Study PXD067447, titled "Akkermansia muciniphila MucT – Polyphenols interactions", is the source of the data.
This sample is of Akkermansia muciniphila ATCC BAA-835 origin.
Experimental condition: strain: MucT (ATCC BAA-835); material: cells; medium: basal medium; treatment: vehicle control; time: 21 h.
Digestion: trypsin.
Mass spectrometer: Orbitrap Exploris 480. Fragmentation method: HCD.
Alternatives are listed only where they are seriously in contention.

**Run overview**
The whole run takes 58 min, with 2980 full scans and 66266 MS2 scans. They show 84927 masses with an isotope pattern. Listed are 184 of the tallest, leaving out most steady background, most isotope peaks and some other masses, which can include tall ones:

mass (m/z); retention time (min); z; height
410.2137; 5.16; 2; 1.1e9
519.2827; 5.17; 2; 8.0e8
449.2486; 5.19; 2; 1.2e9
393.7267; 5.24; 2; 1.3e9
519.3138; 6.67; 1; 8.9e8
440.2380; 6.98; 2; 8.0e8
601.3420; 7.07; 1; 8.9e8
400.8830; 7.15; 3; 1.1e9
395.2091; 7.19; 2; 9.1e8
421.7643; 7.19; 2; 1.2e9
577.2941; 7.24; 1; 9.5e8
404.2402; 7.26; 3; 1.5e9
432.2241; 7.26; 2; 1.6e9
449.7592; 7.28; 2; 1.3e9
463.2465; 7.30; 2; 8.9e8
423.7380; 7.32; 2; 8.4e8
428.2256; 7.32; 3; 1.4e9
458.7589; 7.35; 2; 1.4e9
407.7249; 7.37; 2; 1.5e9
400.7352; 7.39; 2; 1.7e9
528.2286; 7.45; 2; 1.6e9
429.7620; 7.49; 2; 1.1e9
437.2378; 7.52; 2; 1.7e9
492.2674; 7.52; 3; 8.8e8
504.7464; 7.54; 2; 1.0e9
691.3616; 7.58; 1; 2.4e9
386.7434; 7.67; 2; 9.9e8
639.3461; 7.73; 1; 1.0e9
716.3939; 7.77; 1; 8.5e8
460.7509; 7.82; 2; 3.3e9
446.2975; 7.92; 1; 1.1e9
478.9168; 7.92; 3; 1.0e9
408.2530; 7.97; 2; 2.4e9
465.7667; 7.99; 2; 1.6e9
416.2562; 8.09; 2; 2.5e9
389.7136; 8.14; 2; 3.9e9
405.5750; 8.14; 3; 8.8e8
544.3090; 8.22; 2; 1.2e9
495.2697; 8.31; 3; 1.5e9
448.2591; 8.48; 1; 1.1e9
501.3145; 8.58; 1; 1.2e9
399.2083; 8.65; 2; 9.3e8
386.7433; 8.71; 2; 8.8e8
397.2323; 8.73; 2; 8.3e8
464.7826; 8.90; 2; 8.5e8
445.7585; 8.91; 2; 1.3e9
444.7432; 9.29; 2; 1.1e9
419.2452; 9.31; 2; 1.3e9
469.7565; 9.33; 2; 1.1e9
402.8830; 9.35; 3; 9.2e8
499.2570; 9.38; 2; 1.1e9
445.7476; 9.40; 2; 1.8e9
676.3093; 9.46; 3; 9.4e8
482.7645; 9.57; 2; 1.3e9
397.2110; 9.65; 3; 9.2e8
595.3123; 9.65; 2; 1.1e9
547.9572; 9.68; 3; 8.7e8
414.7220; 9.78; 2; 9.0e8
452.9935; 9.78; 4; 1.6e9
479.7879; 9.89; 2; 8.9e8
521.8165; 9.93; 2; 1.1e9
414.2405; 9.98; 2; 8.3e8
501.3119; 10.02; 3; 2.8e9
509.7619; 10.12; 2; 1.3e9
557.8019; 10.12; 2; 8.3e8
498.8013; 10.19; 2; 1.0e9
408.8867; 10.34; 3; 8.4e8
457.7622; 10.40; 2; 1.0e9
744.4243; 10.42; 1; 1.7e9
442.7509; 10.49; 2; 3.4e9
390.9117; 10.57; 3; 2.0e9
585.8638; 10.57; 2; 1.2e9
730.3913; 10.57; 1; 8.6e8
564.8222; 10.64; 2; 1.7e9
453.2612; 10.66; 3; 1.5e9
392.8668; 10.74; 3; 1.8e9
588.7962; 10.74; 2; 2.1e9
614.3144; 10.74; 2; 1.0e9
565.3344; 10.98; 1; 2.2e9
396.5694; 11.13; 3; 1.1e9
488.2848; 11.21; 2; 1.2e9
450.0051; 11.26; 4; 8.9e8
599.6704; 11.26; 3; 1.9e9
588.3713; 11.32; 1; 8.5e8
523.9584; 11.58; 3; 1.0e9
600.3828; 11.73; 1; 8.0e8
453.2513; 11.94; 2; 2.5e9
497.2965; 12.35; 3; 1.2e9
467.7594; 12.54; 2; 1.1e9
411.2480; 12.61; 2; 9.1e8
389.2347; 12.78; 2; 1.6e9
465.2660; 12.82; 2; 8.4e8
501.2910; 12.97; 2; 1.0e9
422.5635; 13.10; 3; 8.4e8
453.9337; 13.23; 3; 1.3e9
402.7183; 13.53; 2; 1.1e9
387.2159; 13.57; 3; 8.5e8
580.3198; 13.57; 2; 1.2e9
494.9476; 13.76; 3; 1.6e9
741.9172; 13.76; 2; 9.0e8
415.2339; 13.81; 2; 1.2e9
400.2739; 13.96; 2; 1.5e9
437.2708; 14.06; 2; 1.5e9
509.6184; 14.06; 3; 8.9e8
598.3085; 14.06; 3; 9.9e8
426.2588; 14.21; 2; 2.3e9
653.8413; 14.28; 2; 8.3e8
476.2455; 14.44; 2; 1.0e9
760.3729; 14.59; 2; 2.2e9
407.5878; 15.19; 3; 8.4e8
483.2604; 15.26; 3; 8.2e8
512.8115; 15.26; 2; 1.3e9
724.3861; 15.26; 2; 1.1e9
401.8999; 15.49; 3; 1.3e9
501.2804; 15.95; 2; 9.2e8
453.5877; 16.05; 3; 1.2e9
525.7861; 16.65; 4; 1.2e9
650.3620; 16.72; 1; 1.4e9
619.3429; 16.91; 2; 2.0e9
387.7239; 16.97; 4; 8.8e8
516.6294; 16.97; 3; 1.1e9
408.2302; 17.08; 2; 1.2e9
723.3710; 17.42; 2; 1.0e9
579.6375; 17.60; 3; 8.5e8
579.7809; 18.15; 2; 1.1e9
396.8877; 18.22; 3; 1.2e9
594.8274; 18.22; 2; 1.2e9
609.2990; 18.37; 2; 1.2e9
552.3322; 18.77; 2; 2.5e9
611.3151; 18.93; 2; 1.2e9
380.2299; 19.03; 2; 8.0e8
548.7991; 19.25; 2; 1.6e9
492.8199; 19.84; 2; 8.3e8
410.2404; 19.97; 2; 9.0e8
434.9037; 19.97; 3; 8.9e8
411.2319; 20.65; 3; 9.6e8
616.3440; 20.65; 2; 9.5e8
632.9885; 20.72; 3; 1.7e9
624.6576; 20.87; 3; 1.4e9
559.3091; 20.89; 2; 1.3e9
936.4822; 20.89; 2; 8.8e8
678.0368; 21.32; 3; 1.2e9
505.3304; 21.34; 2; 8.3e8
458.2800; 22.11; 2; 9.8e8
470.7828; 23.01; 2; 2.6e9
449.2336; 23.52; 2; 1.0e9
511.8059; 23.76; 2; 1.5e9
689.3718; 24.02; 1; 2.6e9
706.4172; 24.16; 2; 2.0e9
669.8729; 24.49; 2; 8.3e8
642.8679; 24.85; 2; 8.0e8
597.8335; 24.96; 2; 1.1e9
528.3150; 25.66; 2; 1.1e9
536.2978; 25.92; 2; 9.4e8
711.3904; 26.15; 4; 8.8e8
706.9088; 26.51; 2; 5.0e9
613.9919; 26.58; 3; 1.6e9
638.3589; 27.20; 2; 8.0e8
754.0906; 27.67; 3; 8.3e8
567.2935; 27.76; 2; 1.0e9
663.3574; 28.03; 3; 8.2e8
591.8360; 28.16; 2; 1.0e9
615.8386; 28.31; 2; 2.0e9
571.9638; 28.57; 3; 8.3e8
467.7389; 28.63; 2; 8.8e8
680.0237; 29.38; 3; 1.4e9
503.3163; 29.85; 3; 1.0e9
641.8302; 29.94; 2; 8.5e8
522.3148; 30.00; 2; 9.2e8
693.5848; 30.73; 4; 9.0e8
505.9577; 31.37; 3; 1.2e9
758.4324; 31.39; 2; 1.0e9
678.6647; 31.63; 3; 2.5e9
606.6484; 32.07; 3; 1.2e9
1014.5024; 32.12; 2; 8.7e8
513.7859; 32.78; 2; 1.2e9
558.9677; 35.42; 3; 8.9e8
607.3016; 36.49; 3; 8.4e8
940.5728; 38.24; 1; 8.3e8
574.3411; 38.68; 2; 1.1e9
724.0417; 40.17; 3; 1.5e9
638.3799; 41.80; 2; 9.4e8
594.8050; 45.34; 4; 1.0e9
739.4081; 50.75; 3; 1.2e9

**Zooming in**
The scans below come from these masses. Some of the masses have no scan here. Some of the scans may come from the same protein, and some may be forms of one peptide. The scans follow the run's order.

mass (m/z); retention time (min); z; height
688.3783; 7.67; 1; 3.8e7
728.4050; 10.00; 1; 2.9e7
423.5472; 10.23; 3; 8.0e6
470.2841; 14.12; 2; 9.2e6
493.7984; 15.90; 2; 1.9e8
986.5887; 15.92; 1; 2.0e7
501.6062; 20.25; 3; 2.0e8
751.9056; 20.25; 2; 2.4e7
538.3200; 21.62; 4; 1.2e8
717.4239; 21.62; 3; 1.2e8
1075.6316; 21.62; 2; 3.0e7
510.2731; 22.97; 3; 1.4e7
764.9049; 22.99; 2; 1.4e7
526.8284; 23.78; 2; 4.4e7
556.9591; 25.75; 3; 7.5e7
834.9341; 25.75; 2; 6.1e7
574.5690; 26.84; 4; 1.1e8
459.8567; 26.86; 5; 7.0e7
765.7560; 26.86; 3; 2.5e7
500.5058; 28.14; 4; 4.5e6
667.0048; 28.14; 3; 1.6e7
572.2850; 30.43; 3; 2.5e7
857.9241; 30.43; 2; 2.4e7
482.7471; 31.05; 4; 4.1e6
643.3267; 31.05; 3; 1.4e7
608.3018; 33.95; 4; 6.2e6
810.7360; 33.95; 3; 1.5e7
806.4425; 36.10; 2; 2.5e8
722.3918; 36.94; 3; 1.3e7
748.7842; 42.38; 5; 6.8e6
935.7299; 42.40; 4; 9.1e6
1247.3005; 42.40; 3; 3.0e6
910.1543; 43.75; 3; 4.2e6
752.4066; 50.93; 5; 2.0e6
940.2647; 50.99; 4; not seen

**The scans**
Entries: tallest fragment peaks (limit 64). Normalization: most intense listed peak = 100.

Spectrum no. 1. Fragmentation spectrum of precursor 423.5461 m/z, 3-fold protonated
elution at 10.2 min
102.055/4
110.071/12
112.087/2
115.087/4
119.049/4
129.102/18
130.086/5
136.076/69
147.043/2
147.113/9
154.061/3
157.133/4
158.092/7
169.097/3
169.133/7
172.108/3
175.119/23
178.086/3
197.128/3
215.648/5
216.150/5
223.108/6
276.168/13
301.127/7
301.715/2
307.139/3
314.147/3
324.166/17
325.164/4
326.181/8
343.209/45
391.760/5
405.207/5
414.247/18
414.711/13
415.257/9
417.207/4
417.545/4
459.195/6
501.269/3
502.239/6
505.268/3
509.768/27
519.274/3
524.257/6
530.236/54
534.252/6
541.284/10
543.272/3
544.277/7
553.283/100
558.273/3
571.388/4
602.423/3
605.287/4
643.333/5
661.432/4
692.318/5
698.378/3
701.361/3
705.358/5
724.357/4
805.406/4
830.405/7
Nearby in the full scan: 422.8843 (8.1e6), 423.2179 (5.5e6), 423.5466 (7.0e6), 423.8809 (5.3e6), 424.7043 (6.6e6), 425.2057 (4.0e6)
Fragment matches: {"553.283": "y10 2+", "136.076": "imm(Y)", "509.768": "y9 2+", "175.119": "y1", "414.247": "internal SGRL", "324.166": "b6-NH3 2+", "276.168": "y2", "158.092": "y1-NH3", "544.277": "y10-H2O 2+", "223.108": "a2", "534.252": "y4", "692.318": "y6", "405.207": "y3", "417.545": "precursor-H2O 3+", "805.406": "y7", "102.055": "imm(E)", "605.287": "y5", "112.087": "imm(R-NH3)"}
Putative peptide: YSGRLSAEETR
Estimated probability: 50%
Alternatives: YSGRISAEETR, probability 50%
From: Thioredoxin domain (Amuc_1841, B2UN47)

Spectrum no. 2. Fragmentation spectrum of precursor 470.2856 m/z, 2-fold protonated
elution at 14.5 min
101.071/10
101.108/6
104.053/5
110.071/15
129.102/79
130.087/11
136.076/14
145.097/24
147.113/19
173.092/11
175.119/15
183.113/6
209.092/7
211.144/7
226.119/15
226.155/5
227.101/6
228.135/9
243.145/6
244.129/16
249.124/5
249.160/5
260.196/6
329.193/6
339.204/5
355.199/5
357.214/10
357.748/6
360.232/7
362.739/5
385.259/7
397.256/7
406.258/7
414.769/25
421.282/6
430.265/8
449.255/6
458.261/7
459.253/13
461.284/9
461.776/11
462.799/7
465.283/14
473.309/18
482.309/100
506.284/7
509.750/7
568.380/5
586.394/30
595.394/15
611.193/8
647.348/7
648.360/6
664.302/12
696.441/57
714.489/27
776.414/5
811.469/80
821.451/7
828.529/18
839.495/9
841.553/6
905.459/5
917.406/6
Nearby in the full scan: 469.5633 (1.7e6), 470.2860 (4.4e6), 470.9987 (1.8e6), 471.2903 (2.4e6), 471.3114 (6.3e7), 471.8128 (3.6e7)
Fragment matches: {"482.309": "y4", "811.469": "y7", "696.441": "y6", "244.129": "b2", "595.394": "y5", "175.119": "y1", "226.119": "b2-H2O", "465.283": "y4-NH3", "461.776": "precursor-NH3 2+", "461.284": "precursor-H2O 2+", "430.265": "a4", "385.259": "y3", "458.261": "b4", "421.282": "internal LPPI", "227.101": "b2-NH3", "101.108": "a1"}
Putative peptide: KDTLPPIR
Estimated probability: 99%
From: Thioredoxin domain (Amuc_1841, B2UN47)

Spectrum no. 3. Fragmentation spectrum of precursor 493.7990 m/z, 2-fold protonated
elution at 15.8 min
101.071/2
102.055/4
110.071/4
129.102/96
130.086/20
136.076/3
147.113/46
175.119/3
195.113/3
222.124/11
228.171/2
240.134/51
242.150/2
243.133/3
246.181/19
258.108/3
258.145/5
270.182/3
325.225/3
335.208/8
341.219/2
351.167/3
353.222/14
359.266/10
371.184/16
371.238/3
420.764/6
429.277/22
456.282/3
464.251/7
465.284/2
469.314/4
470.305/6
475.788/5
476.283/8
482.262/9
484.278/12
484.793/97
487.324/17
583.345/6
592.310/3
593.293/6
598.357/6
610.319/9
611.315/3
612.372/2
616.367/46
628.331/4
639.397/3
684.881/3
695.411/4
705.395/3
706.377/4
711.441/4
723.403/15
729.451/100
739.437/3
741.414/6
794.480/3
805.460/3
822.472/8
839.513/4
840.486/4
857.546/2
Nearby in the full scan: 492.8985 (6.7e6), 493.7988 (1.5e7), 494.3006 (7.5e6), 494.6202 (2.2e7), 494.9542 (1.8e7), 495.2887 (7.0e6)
Fragment matches: {"729.451": "y6", "484.793": "precursor-H2O 2+", "129.102": "y1-H2O", "240.134": "b2-H2O", "147.113": "y1", "616.367": "y5", "429.277": "y7 2+", "130.086": "y1-NH3", "246.181": "y2", "487.324": "y4", "723.403": "b6-H2O", "353.222": "b3-H2O", "484.278": "internal LEQL", "359.266": "y3", "610.319": "b5-H2O", "482.262": "b4-H2O", "822.472": "b7-H2O", "741.414": "b6", "598.357": "y5-H2O", "420.764": "y7-NH3 2+", "258.145": "b2", "840.486": "b7", "102.055": "a1", "711.441": "y6-H2O", "628.331": "b5", "469.314": "y4-H2O", "258.108": "internal EQ", "243.133": "internal LE", "341.219": "internal QLV", "242.150": "internal QL", "857.546": "y7", "228.171": "y2-H2O", "101.071": "imm(Q)"}
Putative peptide: EKLEQLVK
Estimated probability: 99%
From: Thioredoxin domain (Amuc_1841, B2UN47)

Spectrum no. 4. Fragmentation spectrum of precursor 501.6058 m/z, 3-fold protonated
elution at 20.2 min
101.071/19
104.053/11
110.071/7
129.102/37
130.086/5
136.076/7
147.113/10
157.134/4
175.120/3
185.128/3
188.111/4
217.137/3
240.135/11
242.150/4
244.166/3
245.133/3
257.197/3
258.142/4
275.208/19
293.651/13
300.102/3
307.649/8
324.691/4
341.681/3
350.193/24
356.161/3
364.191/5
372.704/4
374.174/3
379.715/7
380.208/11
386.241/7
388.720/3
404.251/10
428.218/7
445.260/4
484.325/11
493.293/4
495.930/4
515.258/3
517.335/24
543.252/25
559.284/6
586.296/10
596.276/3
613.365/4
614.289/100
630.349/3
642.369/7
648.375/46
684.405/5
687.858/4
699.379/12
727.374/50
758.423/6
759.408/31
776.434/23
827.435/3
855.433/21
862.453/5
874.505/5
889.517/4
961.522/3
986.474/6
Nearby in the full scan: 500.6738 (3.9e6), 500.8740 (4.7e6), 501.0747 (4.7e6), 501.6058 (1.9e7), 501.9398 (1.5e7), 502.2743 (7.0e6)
Fragment matches: {"614.289": "b6", "727.374": "b7", "648.375": "y5", "129.102": "y1-H2O", "759.408": "y6-NH3", "543.252": "b5", "517.335": "y4", "776.434": "y6", "855.433": "b8", "275.208": "y2", "101.071": "a2", "699.379": "a7", "104.053": "imm(M)", "380.208": "y6-NH3 2+", "586.296": "a6", "404.251": "y3", "147.113": "y1", "307.649": "b6 2+", "386.241": "y3-H2O", "379.715": "y6-H2O 2+", "428.218": "b8 2+", "758.423": "y6-H2O", "986.474": "b9", "130.086": "y1-NH3", "364.191": "b7 2+", "157.134": "internal AL-CO", "242.150": "internal LQ", "495.930": "precursor-NH3 3+", "445.260": "y7 2+", "889.517": "y7", "324.691": "y5 2+", "257.197": "y2-H2O", "217.137": "internal ML-CO", "374.174": "internal MLE", "245.133": "internal ML", "356.161": "internal MLE-H2O", "827.435": "a8", "515.258": "a5", "596.276": "b6-H2O", "388.720": "y6 2+", "185.128": "internal AL"}
Putative peptide: AGREEALQMLEKK
Estimated probability: 99%
From: Thioredoxin domain (Amuc_1841, B2UN47)

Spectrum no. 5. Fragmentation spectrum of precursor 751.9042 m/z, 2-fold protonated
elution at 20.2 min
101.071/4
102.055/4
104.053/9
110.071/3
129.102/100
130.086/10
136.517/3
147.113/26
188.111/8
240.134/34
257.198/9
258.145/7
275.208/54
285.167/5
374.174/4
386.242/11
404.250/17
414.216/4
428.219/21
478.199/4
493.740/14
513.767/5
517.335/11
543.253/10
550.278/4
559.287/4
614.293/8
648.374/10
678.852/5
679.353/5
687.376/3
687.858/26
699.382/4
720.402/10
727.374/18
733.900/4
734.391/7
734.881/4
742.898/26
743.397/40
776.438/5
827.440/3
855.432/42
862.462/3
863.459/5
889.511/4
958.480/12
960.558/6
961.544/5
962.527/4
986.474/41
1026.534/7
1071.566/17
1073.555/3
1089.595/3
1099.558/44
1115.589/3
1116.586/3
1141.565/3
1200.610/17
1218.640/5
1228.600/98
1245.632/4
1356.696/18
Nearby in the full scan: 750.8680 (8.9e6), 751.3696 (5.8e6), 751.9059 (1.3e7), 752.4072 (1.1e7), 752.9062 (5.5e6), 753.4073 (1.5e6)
Same neutral mass as scan 4, at another charge and at about the same time. Recurring here: scan 4's b9, y1, y2, y3, y4, y5, y6 and y7.
Fragment matches: {"129.102": "y1-H2O", "1228.600": "b11", "275.208": "y2", "1099.558": "b10", "855.432": "b8", "986.474": "b9", "743.397": "precursor-NH3 2+", "240.134": "internal EK-H2O", "147.113": "y1", "742.898": "precursor-H2O 2+", "428.219": "b8 2+", "727.374": "b7", "1356.696": "b12", "404.250": "y3", "1200.610": "a11", "1071.566": "a10", "493.740": "b9 2+", "958.480": "a9", "386.242": "y3-H2O", "517.335": "y4", "648.374": "y5", "130.086": "y1-NH3", "543.253": "b5", "257.198": "y2-H2O", "104.053": "imm(M)", "614.293": "b6", "258.145": "internal EK", "960.558": "y8", "285.167": "b3", "679.353": "b12 2+ isotope", "776.438": "y6", "1218.640": "y10", "678.852": "b12 2+", "102.055": "imm(E)", "699.382": "a7", "889.511": "y7", "374.174": "internal MLE", "550.278": "b10 2+", "101.071": "a2", "1089.595": "y9", "827.440": "a8"}
Putative peptide: AGREEALQMLEKK
Estimated probability: 99%
From: Thioredoxin domain (Amuc_1841, B2UN47)

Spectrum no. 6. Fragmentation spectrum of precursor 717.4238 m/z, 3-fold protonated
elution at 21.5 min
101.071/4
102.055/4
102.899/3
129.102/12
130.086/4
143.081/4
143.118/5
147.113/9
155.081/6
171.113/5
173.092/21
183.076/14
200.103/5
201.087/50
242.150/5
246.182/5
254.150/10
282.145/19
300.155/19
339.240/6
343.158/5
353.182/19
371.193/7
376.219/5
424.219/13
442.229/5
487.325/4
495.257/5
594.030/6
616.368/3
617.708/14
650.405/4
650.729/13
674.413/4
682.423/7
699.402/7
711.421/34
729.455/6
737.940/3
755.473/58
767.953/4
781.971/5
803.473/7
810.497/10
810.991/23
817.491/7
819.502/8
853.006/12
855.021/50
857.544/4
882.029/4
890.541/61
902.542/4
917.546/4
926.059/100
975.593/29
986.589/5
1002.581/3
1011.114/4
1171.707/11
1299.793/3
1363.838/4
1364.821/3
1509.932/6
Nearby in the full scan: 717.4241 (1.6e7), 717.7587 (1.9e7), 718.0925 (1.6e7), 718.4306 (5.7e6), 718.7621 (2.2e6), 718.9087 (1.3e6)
Against scan 3, the neutral mass is about 1163.67 Da heavier. Recurring here: scan 3's y1, y2, y4, y5, y6 and y7. Shifted by that mass, divided by the ion's charge: scan 3's y7 2+ to 1011.114 (y19 2+ here).
Fragment matches: {"926.059": "y17 2+", "890.541": "y16 2+", "755.473": "y13 2+", "855.021": "y15 2+", "201.087": "b2", "975.593": "y18 2+", "810.991": "y14-NH3 2+", "173.092": "a2", "353.182": "b4-H2O", "282.145": "b3-H2O", "300.155": "b3", "617.708": "y17 3+", "183.076": "b2-H2O", "424.219": "b5-H2O", "650.729": "y18 3+", "129.102": "y1-H2O", "1171.707": "y10", "810.497": "y14-H2O 2+", "147.113": "y1", "819.502": "y14 2+", "371.193": "b4", "1509.932": "y13", "339.240": "internal PLK", "729.455": "y6", "200.103": "internal AQ", "171.113": "internal AV", "242.150": "internal QL", "986.589": "y8", "495.257": "b6-H2O", "246.182": "y2", "143.118": "internal AV-CO", "442.229": "b5", "917.546": "y17-NH3 2+", "487.325": "y4", "674.413": "y19 3+", "143.081": "internal AA", "767.953": "b15 2+", "857.544": "y7", "130.086": "y1-NH3", "650.405": "y11 2+", "882.029": "y16-NH3 2+", "1011.114": "y19 2+", "102.055": "a1", "101.071": "imm(Q)", "1002.581": "b19 2+", "1299.793": "y11", "616.368": "y5"}
Putative peptide: EAVAAAQPLKGKEKLEQLVK
Estimated probability: 99%
From: Thioredoxin domain (Amuc_1841, B2UN47)

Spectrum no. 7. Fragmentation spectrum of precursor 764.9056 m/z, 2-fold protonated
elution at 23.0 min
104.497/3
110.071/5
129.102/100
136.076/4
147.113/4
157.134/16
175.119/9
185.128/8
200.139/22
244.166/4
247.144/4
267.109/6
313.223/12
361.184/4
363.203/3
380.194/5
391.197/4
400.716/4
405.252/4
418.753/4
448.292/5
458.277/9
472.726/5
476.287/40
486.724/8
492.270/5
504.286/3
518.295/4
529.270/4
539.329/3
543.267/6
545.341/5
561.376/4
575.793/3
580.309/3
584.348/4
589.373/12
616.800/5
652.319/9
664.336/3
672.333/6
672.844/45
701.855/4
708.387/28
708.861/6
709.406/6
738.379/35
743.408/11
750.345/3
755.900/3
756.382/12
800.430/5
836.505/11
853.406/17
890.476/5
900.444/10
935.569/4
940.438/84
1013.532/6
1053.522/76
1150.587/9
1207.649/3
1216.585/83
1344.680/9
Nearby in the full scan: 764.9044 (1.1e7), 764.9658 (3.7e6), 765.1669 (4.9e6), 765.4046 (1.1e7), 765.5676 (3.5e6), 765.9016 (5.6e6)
Fragment matches: {"940.438": "y8", "1216.585": "y10", "1053.522": "y9", "672.844": "y11 2+", "476.287": "b4", "738.379": "y6", "200.139": "internal AK", "853.406": "y7", "157.134": "a2", "313.223": "b3", "589.373": "b5", "458.277": "b4-H2O", "175.119": "y1", "1344.680": "y11", "185.128": "b2", "448.292": "a4", "518.295": "y4", "405.252": "internal KYI", "561.376": "a5", "136.076": "imm(Y)", "664.336": "y5-NH3", "755.900": "precursor-H2O 2+", "363.203": "internal AKY"}
Putative peptide: IAKYISDGYTLER
Estimated probability: 99%
From: Thioredoxin domain (Amuc_1841, B2UN47)

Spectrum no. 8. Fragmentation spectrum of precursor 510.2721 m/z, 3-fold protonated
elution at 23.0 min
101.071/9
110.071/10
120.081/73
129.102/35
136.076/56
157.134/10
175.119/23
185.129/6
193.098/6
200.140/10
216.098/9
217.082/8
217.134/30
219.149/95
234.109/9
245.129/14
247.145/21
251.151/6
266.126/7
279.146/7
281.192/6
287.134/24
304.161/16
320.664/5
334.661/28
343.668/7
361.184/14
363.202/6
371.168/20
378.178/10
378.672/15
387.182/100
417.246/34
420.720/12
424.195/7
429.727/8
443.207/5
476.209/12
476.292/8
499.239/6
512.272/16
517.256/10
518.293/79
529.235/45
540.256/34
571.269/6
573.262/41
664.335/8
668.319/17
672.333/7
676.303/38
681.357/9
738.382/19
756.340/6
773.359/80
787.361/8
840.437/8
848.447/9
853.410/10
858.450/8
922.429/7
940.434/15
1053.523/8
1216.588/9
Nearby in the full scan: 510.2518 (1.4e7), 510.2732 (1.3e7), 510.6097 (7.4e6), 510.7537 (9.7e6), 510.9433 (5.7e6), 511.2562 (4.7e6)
Same neutral mass as scan 7, at another charge and at about the same time. The peaks in common include that scan's b4, y1, y4, y6, y7, y8, y9 and y10.
Fragment matches: {"518.293": "y4", "136.076": "imm(Y)", "417.246": "y3", "287.134": "y2-NH3", "175.119": "y1", "738.382": "y6", "304.161": "y2", "940.434": "y8", "361.184": "y6-NH3 2+", "157.134": "a2", "853.410": "y7", "1216.588": "y10", "848.447": "b8", "681.357": "y5", "1053.523": "y9", "664.335": "y5-NH3", "476.292": "b4", "922.429": "y8-H2O", "363.202": "internal AKY", "185.129": "b2"}
Putative peptide: IAKYISDGYTLER
Estimated probability: 99%
From: Thioredoxin domain (Amuc_1841, B2UN47)
Another precursor seems to contribute: FVPFSAHQS (2+, m/z 510.25): y2 234.109, b2 247.145, y3 371.168, y5 529.235, y6 676.303, y7 773.359

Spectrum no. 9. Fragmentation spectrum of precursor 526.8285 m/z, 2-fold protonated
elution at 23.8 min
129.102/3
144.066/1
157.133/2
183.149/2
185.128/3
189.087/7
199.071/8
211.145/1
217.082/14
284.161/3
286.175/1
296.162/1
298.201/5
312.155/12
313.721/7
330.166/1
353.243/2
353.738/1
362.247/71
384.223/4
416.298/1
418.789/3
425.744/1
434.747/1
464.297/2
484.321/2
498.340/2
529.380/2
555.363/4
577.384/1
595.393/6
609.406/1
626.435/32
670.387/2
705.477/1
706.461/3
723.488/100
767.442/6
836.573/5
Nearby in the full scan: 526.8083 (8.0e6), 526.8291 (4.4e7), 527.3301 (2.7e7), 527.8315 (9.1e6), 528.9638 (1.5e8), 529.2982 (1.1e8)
Fragment matches: {"723.488": "y6", "362.247": "y6 2+", "626.435": "y5", "217.082": "b2", "312.155": "b3-H2O", "199.071": "b2-H2O", "189.087": "a2", "313.721": "y5 2+", "836.573": "y7", "129.102": "y1-H2O", "418.789": "y7 2+", "706.461": "y6-NH3", "183.149": "internal LP-CO", "464.297": "internal PPIR", "529.380": "y4", "609.406": "y5-NH3", "353.738": "y6-NH3 2+", "211.145": "internal LP", "577.384": "internal PPIRL", "416.298": "y3", "330.166": "b3"}
Putative peptide: DTLPPIRLK
Estimated probability: 99%
From: Thioredoxin domain (Amuc_1841, B2UN47)
Another precursor seems to contribute: ALTPDAPVLR (2+, m/z 526.81): b2 185.128, b3 286.175, y4 484.321, y5 555.363, y6 670.387, y7 767.442

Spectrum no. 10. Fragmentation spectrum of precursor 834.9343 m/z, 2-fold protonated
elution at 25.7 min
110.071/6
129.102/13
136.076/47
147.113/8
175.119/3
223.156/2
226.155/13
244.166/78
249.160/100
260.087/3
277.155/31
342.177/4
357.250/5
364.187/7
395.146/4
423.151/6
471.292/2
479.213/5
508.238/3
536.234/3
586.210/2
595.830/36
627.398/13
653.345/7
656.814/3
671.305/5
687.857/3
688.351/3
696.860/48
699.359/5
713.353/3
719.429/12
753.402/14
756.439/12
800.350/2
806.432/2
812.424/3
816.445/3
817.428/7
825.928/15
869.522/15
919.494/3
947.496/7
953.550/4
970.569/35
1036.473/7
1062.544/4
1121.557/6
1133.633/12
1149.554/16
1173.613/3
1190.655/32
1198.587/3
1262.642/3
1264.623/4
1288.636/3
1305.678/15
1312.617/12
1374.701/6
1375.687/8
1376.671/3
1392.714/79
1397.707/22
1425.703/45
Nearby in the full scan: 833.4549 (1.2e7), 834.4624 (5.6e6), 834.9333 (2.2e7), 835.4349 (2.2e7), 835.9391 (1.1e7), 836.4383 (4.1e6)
Fragment matches: {"249.160": "a2", "1392.714": "y12", "244.166": "y2", "696.860": "y12 2+", "136.076": "imm(Y)", "1425.703": "b12", "595.830": "y10 2+", "970.569": "y8", "1190.655": "y10", "277.155": "b2", "1397.707": "a12", "1305.678": "y11", "825.928": "precursor-H2O 2+", "869.522": "y7", "753.402": "y13 2+", "226.155": "y2-H2O", "129.102": "y1-H2O", "627.398": "y5", "1312.617": "b11", "1133.633": "y9", "756.439": "y6", "1375.687": "y12-NH3", "147.113": "y1", "653.345": "y11 2+", "364.187": "b3", "423.151": "internal SDGY", "1374.701": "y12-H2O", "479.213": "b4", "357.250": "y3", "953.550": "y8-NH3", "656.814": "b11 2+", "688.351": "y12-NH3 2+", "536.234": "b5", "713.353": "b12 2+", "508.238": "a5", "260.087": "internal SDG", "687.857": "y12-H2O 2+", "471.292": "y4", "800.350": "b7"}
Putative peptide: YISDGYTLERNLPK
Estimated probability: 99%
From: Thioredoxin domain (Amuc_1841, B2UN47)

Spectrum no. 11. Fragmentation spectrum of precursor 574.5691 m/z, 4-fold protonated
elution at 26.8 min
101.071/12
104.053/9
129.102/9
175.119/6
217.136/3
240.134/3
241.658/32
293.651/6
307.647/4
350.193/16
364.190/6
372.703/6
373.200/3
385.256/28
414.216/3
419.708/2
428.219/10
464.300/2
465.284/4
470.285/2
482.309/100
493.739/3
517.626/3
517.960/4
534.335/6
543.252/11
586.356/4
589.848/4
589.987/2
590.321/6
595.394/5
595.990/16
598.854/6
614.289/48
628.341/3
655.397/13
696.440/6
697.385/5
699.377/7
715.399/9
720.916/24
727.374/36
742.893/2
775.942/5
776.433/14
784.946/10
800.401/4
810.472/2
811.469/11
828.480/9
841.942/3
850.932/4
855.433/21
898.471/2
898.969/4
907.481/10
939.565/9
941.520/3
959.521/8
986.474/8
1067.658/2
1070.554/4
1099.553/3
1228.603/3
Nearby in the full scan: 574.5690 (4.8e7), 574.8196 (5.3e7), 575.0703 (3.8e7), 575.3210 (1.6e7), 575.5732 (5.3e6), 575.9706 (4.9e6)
Against scan 4, the neutral mass is about 792.45 Da heavier. Recurring here: scan 4's b5, b6, b6 2+, b7, b7 2+, b8, b8 2+ and b9. Moved by the same mass, divided by the ion's charge: scan 4's y1 to 939.565 (y8 here), y2 to 1067.658 (y9 here), y5 2+ to 720.916 (y12 2+ here), y6 2+ to 784.946 (y13 2+ here).
Fragment matches: {"482.309": "y4", "614.289": "b6", "727.374": "b7", "241.658": "y4 2+", "385.256": "y3", "720.916": "y12 2+", "855.433": "b8", "776.433": "y13-NH3 2+", "655.397": "y11 2+", "101.071": "a2", "811.469": "y7", "543.252": "b5", "907.481": "b16 2+", "428.219": "b8 2+", "784.946": "y13 2+", "104.053": "imm(M)", "939.565": "y8", "986.474": "b9", "699.377": "a7", "534.335": "y9 2+", "175.119": "y1", "696.440": "y6", "598.854": "y10 2+", "364.190": "b7 2+", "775.942": "y13-H2O 2+", "595.394": "y5", "465.284": "y4-NH3", "850.932": "b15 2+", "589.848": "y10-H2O 2+", "307.647": "b6 2+", "898.969": "b16-NH3 2+", "493.739": "b9 2+", "1228.603": "b11", "941.520": "y16 2+", "1099.553": "b10", "898.471": "b16-H2O 2+", "1067.658": "y9", "464.300": "y4-H2O", "470.285": "y8 2+", "742.893": "b13 2+", "419.708": "b8-NH3 2+"}
Putative peptide: AGREEALQMLEKKDTLPPIR
Estimated probability: 99%
From: Thioredoxin domain (Amuc_1841, B2UN47)

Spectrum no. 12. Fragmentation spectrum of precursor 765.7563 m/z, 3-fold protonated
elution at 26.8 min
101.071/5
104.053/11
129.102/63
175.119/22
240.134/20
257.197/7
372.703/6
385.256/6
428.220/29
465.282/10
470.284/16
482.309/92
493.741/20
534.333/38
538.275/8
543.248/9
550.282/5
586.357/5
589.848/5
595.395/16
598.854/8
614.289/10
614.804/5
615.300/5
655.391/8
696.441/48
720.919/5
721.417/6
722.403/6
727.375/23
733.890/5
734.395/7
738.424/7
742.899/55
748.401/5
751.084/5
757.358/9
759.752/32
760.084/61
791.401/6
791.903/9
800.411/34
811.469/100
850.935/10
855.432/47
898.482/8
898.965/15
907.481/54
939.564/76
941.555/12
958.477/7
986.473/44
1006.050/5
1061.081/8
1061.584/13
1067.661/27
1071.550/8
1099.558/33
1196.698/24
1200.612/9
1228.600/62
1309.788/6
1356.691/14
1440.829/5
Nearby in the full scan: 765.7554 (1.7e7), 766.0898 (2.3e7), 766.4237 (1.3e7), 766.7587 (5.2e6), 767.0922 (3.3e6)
The same neutral mass as scan 11, in a different charge state and at about the same time. The peaks in common include that scan's y7, y8, y8 2+, y9, y9 2+, y10 2+, y11 2+ and y12 2+.
Fragment matches: {"811.469": "y7", "482.309": "y4", "939.564": "y8", "1228.600": "b11", "760.084": "precursor-NH3 3+", "742.899": "b13 2+", "907.481": "b16 2+", "696.441": "y6", "855.432": "b8", "986.473": "b9", "534.333": "y9 2+", "800.411": "b14 2+", "1099.558": "b10", "759.752": "precursor-H2O 3+", "428.220": "b8 2+", "1067.661": "y9", "1196.698": "y10", "727.375": "b7", "175.119": "y1", "493.741": "b9 2+", "470.284": "y8 2+", "595.395": "y5", "898.965": "b16-NH3 2+", "1356.691": "b12", "1061.584": "b19 2+ isotope", "104.053": "imm(M)", "465.282": "y4-NH3", "614.289": "b6", "850.935": "b15 2+", "1200.612": "a11", "791.903": "b14-NH3 2+", "543.248": "b5", "598.854": "y10 2+", "655.391": "y11 2+", "898.482": "b16-H2O 2+", "1061.081": "b19 2+", "958.477": "a9", "257.197": "internal KK", "734.395": "b13-H2O 2+ isotope", "791.401": "b14-H2O 2+", "1309.788": "y11", "721.417": "y12 2+ isotope", "385.256": "y3", "720.919": "y12 2+", "1440.829": "y12", "589.848": "y10-H2O 2+", "101.071": "a2", "1006.050": "y17 2+", "615.300": "b11 2+ isotope", "550.282": "b10 2+", "733.890": "b13-H2O 2+", "614.804": "b11 2+"}
Putative peptide: AGREEALQMLEKKDTLPPIR
Estimated probability: 99%
From: Thioredoxin domain (Amuc_1841, B2UN47)

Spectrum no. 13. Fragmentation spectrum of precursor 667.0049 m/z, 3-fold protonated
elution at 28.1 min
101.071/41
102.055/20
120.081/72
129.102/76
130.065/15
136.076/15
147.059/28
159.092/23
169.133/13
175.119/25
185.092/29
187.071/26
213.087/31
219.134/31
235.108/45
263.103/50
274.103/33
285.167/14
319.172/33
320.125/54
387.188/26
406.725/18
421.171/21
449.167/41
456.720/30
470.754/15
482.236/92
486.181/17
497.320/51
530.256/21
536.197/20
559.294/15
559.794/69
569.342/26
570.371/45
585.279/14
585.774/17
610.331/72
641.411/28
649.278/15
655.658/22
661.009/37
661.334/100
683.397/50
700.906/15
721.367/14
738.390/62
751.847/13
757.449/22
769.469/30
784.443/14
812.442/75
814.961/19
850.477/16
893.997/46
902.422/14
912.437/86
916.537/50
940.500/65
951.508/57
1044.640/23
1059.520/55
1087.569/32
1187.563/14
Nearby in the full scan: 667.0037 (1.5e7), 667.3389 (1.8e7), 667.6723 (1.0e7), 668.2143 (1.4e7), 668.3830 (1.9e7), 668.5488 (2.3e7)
Fragment matches: {"661.334": "precursor-NH3 3+", "482.236": "y4", "912.437": "y7", "812.442": "b6", "610.331": "y5", "120.081": "imm(F)", "940.500": "b7", "738.390": "y6", "497.320": "b4", "683.397": "b5", "101.071": "a1", "319.172": "y3", "1087.569": "b8", "456.720": "y7 2+", "175.119": "y1", "159.092": "imm(W)", "530.256": "y8 2+", "102.055": "imm(E)", "406.725": "b6 2+", "585.774": "y9-NH3 2+", "470.754": "b7 2+", "136.076": "imm(Y)", "721.367": "y6-NH3", "784.443": "a6", "1187.563": "y9", "585.279": "y9-H2O 2+", "285.167": "b2", "751.847": "y11 2+"}
Putative peptide: QRLVWEQFC(pam)QKYSGR
Estimated probability: 90%
From: Thioredoxin domain (Amuc_1841, B2UN47)

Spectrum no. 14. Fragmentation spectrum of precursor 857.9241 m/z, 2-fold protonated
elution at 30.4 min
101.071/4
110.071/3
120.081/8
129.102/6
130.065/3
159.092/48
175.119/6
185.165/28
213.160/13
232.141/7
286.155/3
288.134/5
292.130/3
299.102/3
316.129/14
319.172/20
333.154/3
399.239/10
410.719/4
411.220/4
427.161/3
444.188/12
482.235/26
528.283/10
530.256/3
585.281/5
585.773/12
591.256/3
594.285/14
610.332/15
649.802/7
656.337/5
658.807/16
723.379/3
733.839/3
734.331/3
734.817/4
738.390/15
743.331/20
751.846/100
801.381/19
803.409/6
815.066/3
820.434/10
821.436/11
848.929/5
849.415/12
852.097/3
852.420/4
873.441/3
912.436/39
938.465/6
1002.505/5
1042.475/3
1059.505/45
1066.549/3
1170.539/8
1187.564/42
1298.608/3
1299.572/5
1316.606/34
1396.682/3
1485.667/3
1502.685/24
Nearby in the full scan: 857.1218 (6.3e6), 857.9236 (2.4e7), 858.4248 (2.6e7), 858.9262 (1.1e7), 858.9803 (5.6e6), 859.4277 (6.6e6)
Against scan 13, the neutral mass is about 284.16 Da lighter. The peaks in common include that scan's y3, y4, y5, y6, y7, y8 2+, y9 and y11 2+. Moved by the same mass: that scan's b4 to 213.160 (b2 here), b5 to 399.239 (b3 here), b6 to 528.283 (b4 here), b7 to 656.337 (b5 here), b8 to 803.409 (b6 here).
Fragment matches: {"751.846": "y11 2+", "159.092": "imm(W)", "1059.505": "y8", "1187.564": "y9", "912.436": "y7", "1316.606": "y10", "185.165": "a2", "482.235": "y4", "1502.685": "y11", "743.331": "y11-NH3 2+", "319.172": "y3", "801.381": "y12 2+", "658.807": "y10 2+", "610.332": "y5", "738.390": "y6", "594.285": "y9 2+", "316.129": "internal WE", "213.160": "b2", "585.773": "y9-NH3 2+", "849.415": "precursor-NH3 2+", "444.188": "internal WEQ", "399.239": "b3", "528.283": "b4", "120.081": "imm(F)", "1170.539": "y9-NH3", "649.802": "y10-H2O 2+", "232.141": "y2", "175.119": "y1", "803.409": "b6", "585.281": "y9-H2O 2+", "656.337": "b5", "1299.572": "y10-NH3", "288.134": "internal WE-CO", "101.071": "imm(Q)", "1396.682": "b10", "286.155": "internal VW", "530.256": "y8 2+", "733.839": "b11-NH3 2+", "1042.475": "y8-NH3", "1485.667": "y11-NH3", "591.256": "internal WEQF"}
Putative peptide: LVWEQFC(pam)QKYSGR
Estimated probability: 90%
From: Thioredoxin domain (Amuc_1841, B2UN47)

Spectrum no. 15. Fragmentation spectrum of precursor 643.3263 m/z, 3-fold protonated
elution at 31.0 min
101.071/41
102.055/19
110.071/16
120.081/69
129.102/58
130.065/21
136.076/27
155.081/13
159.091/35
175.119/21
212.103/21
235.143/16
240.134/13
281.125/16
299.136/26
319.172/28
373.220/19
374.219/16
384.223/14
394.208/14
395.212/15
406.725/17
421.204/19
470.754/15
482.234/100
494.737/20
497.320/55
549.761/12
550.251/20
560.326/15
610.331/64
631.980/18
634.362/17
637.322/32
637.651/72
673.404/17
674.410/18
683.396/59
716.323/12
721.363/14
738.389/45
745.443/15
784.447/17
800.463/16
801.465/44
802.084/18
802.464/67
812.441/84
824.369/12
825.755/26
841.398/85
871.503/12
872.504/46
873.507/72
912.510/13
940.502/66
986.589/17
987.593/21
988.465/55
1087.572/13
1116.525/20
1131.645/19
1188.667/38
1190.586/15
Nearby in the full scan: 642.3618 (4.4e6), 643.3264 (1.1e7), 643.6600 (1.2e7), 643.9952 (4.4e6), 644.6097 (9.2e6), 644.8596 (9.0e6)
Relative to scan 13, the neutral mass is about 71.04 Da lighter. Shared peaks include scan 13's b7, b7 2+, b8, y1, y3, y4, y5 and y6. Moved by the same mass, divided by the ion's charge: scan 13's y7 to 841.398, y7 2+ to 421.204, y8 2+ to 494.737, y9 to 1116.525, y11 2+ to 716.323.
Fragment matches: {"482.234": "y4", "841.398": "y7", "812.441": "b6", "637.651": "precursor-NH3 3+", "120.081": "imm(F)", "940.502": "b7", "610.331": "y5", "683.396": "b5", "497.320": "b4", "988.465": "y8", "738.389": "y6", "101.071": "a1", "159.091": "imm(W)", "637.322": "precursor-H2O 3+", "319.172": "y3", "136.076": "imm(Y)", "175.119": "y1", "550.251": "y9-NH3 2+", "1116.525": "y9", "494.737": "y8 2+", "102.055": "imm(E)", "421.204": "y7 2+", "406.725": "b6 2+", "784.447": "a6", "470.754": "b7 2+", "1190.586": "b9", "721.363": "y6-NH3", "1087.572": "b8", "912.510": "a7", "824.369": "y7-NH3", "716.323": "y11 2+", "549.761": "y9-H2O 2+"}
Putative peptide: QRLVWEQFCQKYSGR
Estimated probability: 99%
From: Thioredoxin domain (Amuc_1841, B2UN47)

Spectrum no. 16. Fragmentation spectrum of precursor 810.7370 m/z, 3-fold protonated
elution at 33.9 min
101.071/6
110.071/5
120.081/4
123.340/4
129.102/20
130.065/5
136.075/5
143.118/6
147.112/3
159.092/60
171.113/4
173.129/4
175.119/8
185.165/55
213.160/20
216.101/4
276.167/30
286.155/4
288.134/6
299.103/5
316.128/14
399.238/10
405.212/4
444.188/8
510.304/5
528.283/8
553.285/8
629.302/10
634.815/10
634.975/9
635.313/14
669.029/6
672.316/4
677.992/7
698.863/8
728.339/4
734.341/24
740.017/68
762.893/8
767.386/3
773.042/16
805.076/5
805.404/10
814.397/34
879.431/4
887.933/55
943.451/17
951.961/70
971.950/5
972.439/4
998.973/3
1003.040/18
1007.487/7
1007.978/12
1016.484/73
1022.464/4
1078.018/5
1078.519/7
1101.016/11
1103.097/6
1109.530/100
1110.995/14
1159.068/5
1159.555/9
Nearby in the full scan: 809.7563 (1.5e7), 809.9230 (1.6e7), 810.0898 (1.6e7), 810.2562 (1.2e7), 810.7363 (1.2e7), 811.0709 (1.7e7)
Compared with scan 14, this peptide measures about 715.36 Da heavier. Shared peaks include that scan's b2, b3, b4 and y1. Moved by the same mass, divided by the ion's charge: that scan's y8 2+ to 887.933 (y15 2+ here), y9 2+ to 951.961 (y16 2+ here), y10 2+ to 1016.484 (y17 2+ here), y11 2+ to 1109.530 (y18 2+ here).
Fragment matches: {"1109.530": "y18 2+", "1016.484": "y17 2+", "951.961": "y16 2+", "740.017": "y18 3+", "159.092": "imm(W)", "185.165": "a2", "887.933": "y15 2+", "814.397": "y14 2+", "276.167": "y2", "213.160": "b2", "943.451": "y16-NH3 2+", "773.042": "y19 3+", "635.313": "y11 2+ isotope", "316.128": "internal WE", "1007.978": "y17-NH3 2+", "1101.016": "y18-NH3 2+", "399.238": "b3", "634.815": "y11 2+", "805.404": "y7", "444.188": "internal WEQ", "762.893": "y13 2+", "698.863": "y12 2+", "553.285": "y10 2+", "175.119": "y1", "528.283": "b4", "1078.519": "b18 2+ isotope", "677.992": "y17 3+", "288.134": "internal WE-CO", "101.071": "imm(Q)", "136.075": "imm(Y)", "1078.018": "b18 2+", "286.155": "internal VW", "405.212": "y3", "120.081": "imm(F)"}
Putative peptide: LVWEQFCQKYSGRLSAEETR
Estimated probability: 99%
From: Thioredoxin domain (Amuc_1841, B2UN47)

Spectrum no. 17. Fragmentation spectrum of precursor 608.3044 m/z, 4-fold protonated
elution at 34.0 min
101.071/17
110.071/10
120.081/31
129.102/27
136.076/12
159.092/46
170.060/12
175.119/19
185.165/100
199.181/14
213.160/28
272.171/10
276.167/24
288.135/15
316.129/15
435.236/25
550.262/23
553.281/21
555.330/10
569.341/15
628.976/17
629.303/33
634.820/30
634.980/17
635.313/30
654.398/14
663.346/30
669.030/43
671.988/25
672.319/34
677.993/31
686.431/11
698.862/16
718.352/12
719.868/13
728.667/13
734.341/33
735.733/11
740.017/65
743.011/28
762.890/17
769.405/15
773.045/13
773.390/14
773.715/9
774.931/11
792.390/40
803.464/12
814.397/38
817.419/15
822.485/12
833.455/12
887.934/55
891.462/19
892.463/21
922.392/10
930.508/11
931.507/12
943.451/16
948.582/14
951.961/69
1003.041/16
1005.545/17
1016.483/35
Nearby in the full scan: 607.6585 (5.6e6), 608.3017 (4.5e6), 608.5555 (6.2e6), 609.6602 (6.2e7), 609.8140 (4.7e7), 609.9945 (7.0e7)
The same neutral mass as scan 16, in a different charge state and at about the same time. Shared peaks include scan 16's y13 2+, y14 2+, y15 2+, y16 2+, y17 2+, y17 3+, y18 3+ and y19 3+.
Fragment matches: {"185.165": "a2", "951.961": "y16 2+", "740.017": "y18 3+", "887.934": "y15 2+", "159.092": "imm(W)", "814.397": "y14 2+", "1016.483": "y17 2+", "677.993": "y17 3+", "120.081": "imm(F)", "634.820": "y11 2+", "635.313": "y16 3+ isotope", "213.160": "b2", "276.167": "y2", "553.281": "y10 2+", "175.119": "y1", "762.890": "y13 2+", "101.071": "imm(Q)", "634.980": "y16 3+", "698.862": "y12 2+", "943.451": "y16-NH3 2+", "288.135": "internal WE-CO", "316.129": "internal WE", "773.045": "y19 3+", "136.076": "imm(Y)"}
Putative peptide: LVWEQFCQKYSGRLSAEETR
Estimated probability: 99%
From: Thioredoxin domain (Amuc_1841, B2UN47)
Another precursor seems to contribute: EAQKNFVLVELDYPR (3+, m/z 607.66): y2 272.171, y3 435.236, y4 550.262, y5 663.346, b6 718.352, y6 792.390, b7 817.419, y7 891.462, b8 930.508

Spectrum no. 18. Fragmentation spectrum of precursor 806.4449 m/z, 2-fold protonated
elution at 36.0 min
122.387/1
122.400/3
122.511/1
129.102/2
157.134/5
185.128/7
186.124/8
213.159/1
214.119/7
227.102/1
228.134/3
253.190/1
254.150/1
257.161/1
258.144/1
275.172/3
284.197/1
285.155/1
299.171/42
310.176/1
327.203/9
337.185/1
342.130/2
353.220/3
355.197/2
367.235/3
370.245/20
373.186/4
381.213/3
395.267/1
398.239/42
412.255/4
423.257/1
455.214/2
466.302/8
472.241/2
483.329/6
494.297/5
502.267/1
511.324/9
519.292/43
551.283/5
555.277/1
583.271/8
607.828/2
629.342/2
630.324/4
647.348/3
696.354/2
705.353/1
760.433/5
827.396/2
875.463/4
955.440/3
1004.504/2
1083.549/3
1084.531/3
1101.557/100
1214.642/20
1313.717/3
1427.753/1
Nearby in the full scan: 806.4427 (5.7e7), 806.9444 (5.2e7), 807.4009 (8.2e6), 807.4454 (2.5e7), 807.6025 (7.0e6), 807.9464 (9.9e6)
Fragment matches: {"1101.557": "y9", "519.292": "y4", "398.239": "b4", "299.171": "b3", "1214.642": "y10", "370.245": "a4", "327.203": "internal LNV", "511.324": "b5", "583.271": "internal PEDLQ", "186.124": "internal NV-CO", "214.119": "internal NV", "185.128": "b2", "483.329": "a5", "760.433": "y6", "551.283": "y9 2+", "494.297": "b5-NH3", "157.134": "a2", "373.186": "internal QPF", "875.463": "y7", "630.324": "y5-NH3", "1313.717": "y11", "275.172": "y2", "228.134": "internal LN", "647.348": "y5", "1083.549": "y9-H2O", "1084.531": "y9-NH3", "381.213": "b4-NH3", "455.214": "internal LPED", "342.130": "internal PED", "607.828": "y10 2+", "1004.504": "y8", "129.102": "y1-H2O", "502.267": "y4-NH3", "257.161": "y2-H2O", "258.144": "y2-NH3", "1427.753": "y12", "213.159": "internal VL", "227.102": "internal PE"}
Putative peptide: ALNVLPEDLQPFQK
Estimated probability: 99%
From: Thioredoxin domain (Amuc_1841, B2UN47)

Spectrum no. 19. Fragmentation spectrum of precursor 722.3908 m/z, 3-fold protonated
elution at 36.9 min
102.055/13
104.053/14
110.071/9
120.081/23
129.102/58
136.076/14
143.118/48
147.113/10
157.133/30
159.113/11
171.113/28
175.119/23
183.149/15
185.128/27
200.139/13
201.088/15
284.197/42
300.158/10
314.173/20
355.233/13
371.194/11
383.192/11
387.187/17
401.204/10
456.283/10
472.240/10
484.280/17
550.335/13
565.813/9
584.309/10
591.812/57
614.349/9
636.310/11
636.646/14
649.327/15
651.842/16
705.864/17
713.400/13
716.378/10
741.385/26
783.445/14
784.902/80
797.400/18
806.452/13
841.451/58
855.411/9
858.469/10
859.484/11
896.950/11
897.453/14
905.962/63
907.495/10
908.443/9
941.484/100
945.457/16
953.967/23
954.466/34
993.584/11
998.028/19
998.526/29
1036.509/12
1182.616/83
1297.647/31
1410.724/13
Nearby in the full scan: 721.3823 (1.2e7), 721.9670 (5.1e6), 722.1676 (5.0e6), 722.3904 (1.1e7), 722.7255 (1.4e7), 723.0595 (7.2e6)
Fragment matches: {"941.484": "y17 2+", "1182.616": "y10", "784.902": "y14 2+", "905.962": "y16 2+", "841.451": "y15 2+", "129.102": "y1-H2O", "591.812": "y10 2+", "143.118": "a2", "284.197": "b3", "1297.647": "y11", "157.133": "internal IA-CO", "998.526": "y18 2+ isotope", "171.113": "b2", "185.128": "internal IA", "741.385": "y13 2+", "120.081": "imm(F)", "314.173": "internal IAE", "998.028": "y18 2+", "387.187": "internal SALD", "484.280": "b5", "705.864": "y12 2+", "201.088": "internal AE", "649.327": "y11 2+", "897.453": "y16-NH3 2+", "136.076": "imm(Y)", "200.139": "internal AK", "355.233": "b4", "550.335": "y5", "102.055": "imm(E)", "1410.724": "y12", "713.400": "y6", "896.950": "y16-H2O 2+", "716.378": "precursor-H2O 3+", "300.158": "internal ALD", "401.204": "internal AEIS", "456.283": "a5", "147.113": "y1"}
Putative peptide: GLIAEISALDPEDKYGFAKK
Estimated probability: 99%
From: Thioredoxin domain (Amuc_1841, B2UN47)

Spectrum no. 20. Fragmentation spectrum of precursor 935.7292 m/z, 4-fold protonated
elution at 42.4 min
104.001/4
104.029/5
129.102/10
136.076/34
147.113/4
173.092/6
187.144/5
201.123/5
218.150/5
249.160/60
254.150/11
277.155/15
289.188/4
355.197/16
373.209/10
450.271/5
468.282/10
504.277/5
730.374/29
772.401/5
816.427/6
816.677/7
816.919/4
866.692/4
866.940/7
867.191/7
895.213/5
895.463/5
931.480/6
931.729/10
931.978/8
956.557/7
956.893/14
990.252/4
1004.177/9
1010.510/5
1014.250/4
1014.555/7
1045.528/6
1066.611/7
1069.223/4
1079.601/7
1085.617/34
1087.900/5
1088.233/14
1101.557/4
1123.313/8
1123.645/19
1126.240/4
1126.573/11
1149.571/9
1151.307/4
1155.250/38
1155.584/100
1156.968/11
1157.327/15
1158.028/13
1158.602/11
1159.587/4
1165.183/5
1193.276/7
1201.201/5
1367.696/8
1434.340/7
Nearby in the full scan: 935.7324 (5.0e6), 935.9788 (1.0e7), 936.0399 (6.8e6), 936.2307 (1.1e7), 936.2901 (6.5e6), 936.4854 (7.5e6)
Fragment matches: {"1155.584": "y31 3+ isotope", "249.160": "a2", "1155.250": "y31 3+", "136.076": "imm(Y)", "730.374": "y7", "277.155": "b2", "1088.233": "y29 3+ isotope", "1126.573": "y30 3+ isotope", "129.102": "y1-H2O", "1004.177": "b26 3+", "867.191": "y31 4+ 2nd isotope", "866.940": "y31 4+ isotope", "1045.528": "y19 2+", "218.150": "y2", "201.123": "y2-NH3", "772.401": "y21 3+", "1087.900": "y29 3+", "504.277": "y5", "147.113": "y1", "1126.240": "y30 3+", "816.919": "b14-H2O 2+", "289.188": "y3", "866.692": "y31 4+"}
Putative peptide: YISDGYTLERNLPKALEYLEIARDADPESQAAK
Estimated probability: 90%
From: Thioredoxin domain (Amuc_1841, B2UN47)

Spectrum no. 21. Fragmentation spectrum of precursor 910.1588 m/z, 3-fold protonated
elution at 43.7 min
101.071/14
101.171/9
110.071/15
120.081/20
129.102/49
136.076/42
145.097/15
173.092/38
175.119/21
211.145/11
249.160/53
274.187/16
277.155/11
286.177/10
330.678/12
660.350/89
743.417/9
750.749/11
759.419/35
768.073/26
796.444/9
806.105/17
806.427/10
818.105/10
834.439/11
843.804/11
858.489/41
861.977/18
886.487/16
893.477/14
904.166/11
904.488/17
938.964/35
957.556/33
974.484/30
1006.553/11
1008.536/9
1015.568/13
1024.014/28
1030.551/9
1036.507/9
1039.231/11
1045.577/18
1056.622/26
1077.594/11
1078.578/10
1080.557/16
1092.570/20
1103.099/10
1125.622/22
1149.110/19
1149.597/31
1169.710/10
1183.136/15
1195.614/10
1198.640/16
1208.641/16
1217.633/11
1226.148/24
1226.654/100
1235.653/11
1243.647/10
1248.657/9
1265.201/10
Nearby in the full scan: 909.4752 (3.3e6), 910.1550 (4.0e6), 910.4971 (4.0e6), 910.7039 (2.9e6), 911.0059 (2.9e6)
Relative to scan 10, this peptide measures about 1059.60 Da heavier. Recurring here: that scan's b2. Shifted by that mass, divided by the ion's charge: scan 10's y10 2+ to 1125.622 (y19 2+ here), y11 2+ to 1183.136 (y20 2+ here), y12 2+ to 1226.654 (y21 2+ here).
Fragment matches: {"1226.654": "y21 2+", "249.160": "a2", "136.076": "imm(Y)", "974.484": "b17-NH3 2+", "1125.622": "y19 2+", "175.119": "y1", "1183.136": "y20 2+", "893.477": "y7", "1015.568": "y17 2+", "1077.594": "y9", "277.155": "b2", "1217.633": "y21-H2O 2+", "1006.553": "y8"}
Putative peptide: YISDGYTLERN(deam)LPKALEYLEIAR
Estimated probability: 60%
Alternatives: none of these, probability 40%
From: Thioredoxin domain (Amuc_1841, B2UN47), if the peptide is right

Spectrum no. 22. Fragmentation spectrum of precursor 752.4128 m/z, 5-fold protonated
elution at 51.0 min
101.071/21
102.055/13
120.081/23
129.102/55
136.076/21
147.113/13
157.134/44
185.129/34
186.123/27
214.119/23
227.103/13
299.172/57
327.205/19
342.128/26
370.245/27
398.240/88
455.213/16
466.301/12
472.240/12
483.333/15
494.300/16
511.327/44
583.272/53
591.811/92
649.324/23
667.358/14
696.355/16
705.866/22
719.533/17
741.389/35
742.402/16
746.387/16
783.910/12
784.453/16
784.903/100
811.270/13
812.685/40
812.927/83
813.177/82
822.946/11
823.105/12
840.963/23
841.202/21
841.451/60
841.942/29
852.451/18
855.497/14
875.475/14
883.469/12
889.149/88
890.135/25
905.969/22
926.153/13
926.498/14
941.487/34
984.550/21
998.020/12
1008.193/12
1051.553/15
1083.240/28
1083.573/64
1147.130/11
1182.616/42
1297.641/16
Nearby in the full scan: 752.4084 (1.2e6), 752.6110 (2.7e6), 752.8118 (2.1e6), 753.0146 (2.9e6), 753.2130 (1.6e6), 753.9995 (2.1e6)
Against scan 19, the neutral mass is about 1592.88 Da heavier. Shared peaks include scan 19's y11 2+, y12 2+, y13 2+, y14 2+, y15 2+, y16 2+, y17 2+ and y18 2+.
Fragment matches: {"784.903": "y14 2+", "591.811": "y10 2+", "889.149": "y24 3+", "398.240": "b4", "1083.573": "y29 3+ isotope", "841.451": "y15 2+", "299.172": "b3", "129.102": "y1-H2O", "583.272": "internal PEDLQ", "157.134": "a2", "511.327": "b5", "1182.616": "y10", "741.389": "y13 2+", "185.129": "b2", "941.487": "y17 2+", "1083.240": "y29 3+", "186.123": "internal KG", "370.245": "a4", "342.128": "internal PED", "120.081": "imm(F)", "214.119": "internal NV", "649.324": "y11 2+", "705.866": "y12 2+", "905.969": "y16 2+", "101.071": "imm(Q)", "136.076": "imm(Y)", "327.205": "internal LNV", "852.451": "b8", "455.213": "internal LPED", "494.300": "b5-NH3", "1297.641": "y11", "483.333": "a5", "102.055": "imm(E)", "147.113": "y1", "227.103": "internal PE", "998.020": "y18 2+", "1147.130": "y21 2+"}
Putative peptide: ALNVLPEDLQPFQKGLIAEISALDPEDKYGFAKK
Estimated probability: 90%
From: Thioredoxin domain (Amuc_1841, B2UN47)

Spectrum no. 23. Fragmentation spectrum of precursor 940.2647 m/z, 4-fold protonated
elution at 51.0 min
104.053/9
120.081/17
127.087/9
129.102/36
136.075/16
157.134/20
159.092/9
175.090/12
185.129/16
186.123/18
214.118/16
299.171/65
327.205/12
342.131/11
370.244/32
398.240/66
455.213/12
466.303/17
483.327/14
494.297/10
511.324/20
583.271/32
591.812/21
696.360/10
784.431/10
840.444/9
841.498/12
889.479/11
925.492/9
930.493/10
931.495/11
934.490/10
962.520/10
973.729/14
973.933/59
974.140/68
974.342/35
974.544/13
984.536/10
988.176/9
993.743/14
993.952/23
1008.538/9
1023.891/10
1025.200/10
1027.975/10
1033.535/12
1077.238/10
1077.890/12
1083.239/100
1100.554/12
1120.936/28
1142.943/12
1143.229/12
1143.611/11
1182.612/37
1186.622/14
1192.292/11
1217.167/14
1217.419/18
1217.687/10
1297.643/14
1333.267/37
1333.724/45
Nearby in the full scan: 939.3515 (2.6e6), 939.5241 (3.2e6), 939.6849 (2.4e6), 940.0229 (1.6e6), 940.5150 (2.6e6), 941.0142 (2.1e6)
The same neutral mass as scan 22, in a different charge state and at about the same time. The peaks in common include that scan's b2, b3, b4, b5, y10, y10 2+, y11 and y29 3+.
Fragment matches: {"1083.239": "y29 3+", "398.240": "b4", "299.171": "b3", "1182.612": "y10", "129.102": "y1-H2O", "583.271": "internal PEDLQ", "370.244": "a4", "1120.936": "y30 3+", "591.812": "y10 2+", "511.324": "b5", "157.134": "a2", "120.081": "imm(F)", "185.129": "b2", "136.075": "imm(Y)", "1297.643": "y11", "483.327": "a5", "974.544": "b18 2+", "841.498": "y7", "455.213": "internal LPED", "327.205": "internal LNV", "342.131": "internal PED", "494.297": "b5-NH3"}
Putative peptide: ALNVLPEDLQPFQKGLIAEISALDPEDKYGFAKK
Estimated probability: 60%
Alternatives: none of these, probability 40%
From: Thioredoxin domain (Amuc_1841, B2UN47), if the peptide is right

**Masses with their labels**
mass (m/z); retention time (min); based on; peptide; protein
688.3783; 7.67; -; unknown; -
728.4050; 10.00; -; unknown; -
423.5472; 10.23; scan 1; YSGRLSAEETR (I or L uncertain); Thioredoxin domain (B2UN47)
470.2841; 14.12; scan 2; KDTLPPIR; Thioredoxin domain (B2UN47)
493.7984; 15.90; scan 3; EKLEQLVK; Thioredoxin domain (B2UN47)
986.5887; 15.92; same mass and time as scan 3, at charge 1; EKLEQLVK; Thioredoxin domain (B2UN47)
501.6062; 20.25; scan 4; AGREEALQMLEKK; Thioredoxin domain (B2UN47)
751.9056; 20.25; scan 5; AGREEALQMLEKK; Thioredoxin domain (B2UN47)
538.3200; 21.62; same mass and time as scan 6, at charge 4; EAVAAAQPLKGKEKLEQLVK; Thioredoxin domain (B2UN47)
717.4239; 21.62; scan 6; EAVAAAQPLKGKEKLEQLVK; Thioredoxin domain (B2UN47)
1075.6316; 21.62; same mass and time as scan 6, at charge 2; EAVAAAQPLKGKEKLEQLVK; Thioredoxin domain (B2UN47)
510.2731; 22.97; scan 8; IAKYISDGYTLER; Thioredoxin domain (B2UN47)
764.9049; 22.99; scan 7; IAKYISDGYTLER; Thioredoxin domain (B2UN47)
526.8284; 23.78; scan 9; DTLPPIRLK; Thioredoxin domain (B2UN47)
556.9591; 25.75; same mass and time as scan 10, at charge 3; YISDGYTLERNLPK; Thioredoxin domain (B2UN47)
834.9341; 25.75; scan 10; YISDGYTLERNLPK; Thioredoxin domain (B2UN47)
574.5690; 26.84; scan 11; AGREEALQMLEKKDTLPPIR; Thioredoxin domain (B2UN47)
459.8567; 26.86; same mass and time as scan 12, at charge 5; AGREEALQMLEKKDTLPPIR; Thioredoxin domain (B2UN47)
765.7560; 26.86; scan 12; AGREEALQMLEKKDTLPPIR; Thioredoxin domain (B2UN47)
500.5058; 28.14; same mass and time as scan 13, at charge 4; QRLVWEQFC(pam)QKYSGR; Thioredoxin domain (B2UN47)
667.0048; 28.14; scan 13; QRLVWEQFC(pam)QKYSGR; Thioredoxin domain (B2UN47)
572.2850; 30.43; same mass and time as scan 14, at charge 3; LVWEQFC(pam)QKYSGR; Thioredoxin domain (B2UN47)
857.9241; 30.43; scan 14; LVWEQFC(pam)QKYSGR; Thioredoxin domain (B2UN47)
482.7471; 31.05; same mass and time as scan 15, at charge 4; QRLVWEQFCQKYSGR; Thioredoxin domain (B2UN47)
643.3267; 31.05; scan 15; QRLVWEQFCQKYSGR; Thioredoxin domain (B2UN47)
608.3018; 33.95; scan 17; LVWEQFCQKYSGRLSAEETR; Thioredoxin domain (B2UN47)
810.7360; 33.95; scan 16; LVWEQFCQKYSGRLSAEETR; Thioredoxin domain (B2UN47)
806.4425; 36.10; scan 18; ALNVLPEDLQPFQK; Thioredoxin domain (B2UN47)
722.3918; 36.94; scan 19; GLIAEISALDPEDKYGFAKK; Thioredoxin domain (B2UN47)
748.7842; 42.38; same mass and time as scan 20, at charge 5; YISDGYTLERNLPKALEYLEIARDADPESQAAK; Thioredoxin domain (B2UN47)
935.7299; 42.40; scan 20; YISDGYTLERNLPKALEYLEIARDADPESQAAK; Thioredoxin domain (B2UN47)
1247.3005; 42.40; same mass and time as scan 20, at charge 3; YISDGYTLERNLPKALEYLEIARDADPESQAAK; Thioredoxin domain (B2UN47)
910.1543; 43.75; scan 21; YISDGYTLERN(deam)LPKALEYLEIAR (uncertain); Thioredoxin domain (B2UN47), if the peptide is right
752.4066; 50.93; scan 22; ALNVLPEDLQPFQKGLIAEISALDPEDKYGFAKK; Thioredoxin domain (B2UN47)
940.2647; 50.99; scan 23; ALNVLPEDLQPFQKGLIAEISALDPEDKYGFAKK (uncertain); Thioredoxin domain (B2UN47), if the peptide is right

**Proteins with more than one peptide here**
- Scans 1, 2, 3, 4, 5, 6, 7, 8, 9, 10, 11, 12, 13, 14, 15, 16, 17, 18, 19, 20 and 22: 16 peptides of Thioredoxin domain (Amuc_1841, B2UN47). These scans cover residues 155-208 and 218-297 of its 314 residues. Scans 21 and 23 may belong here too.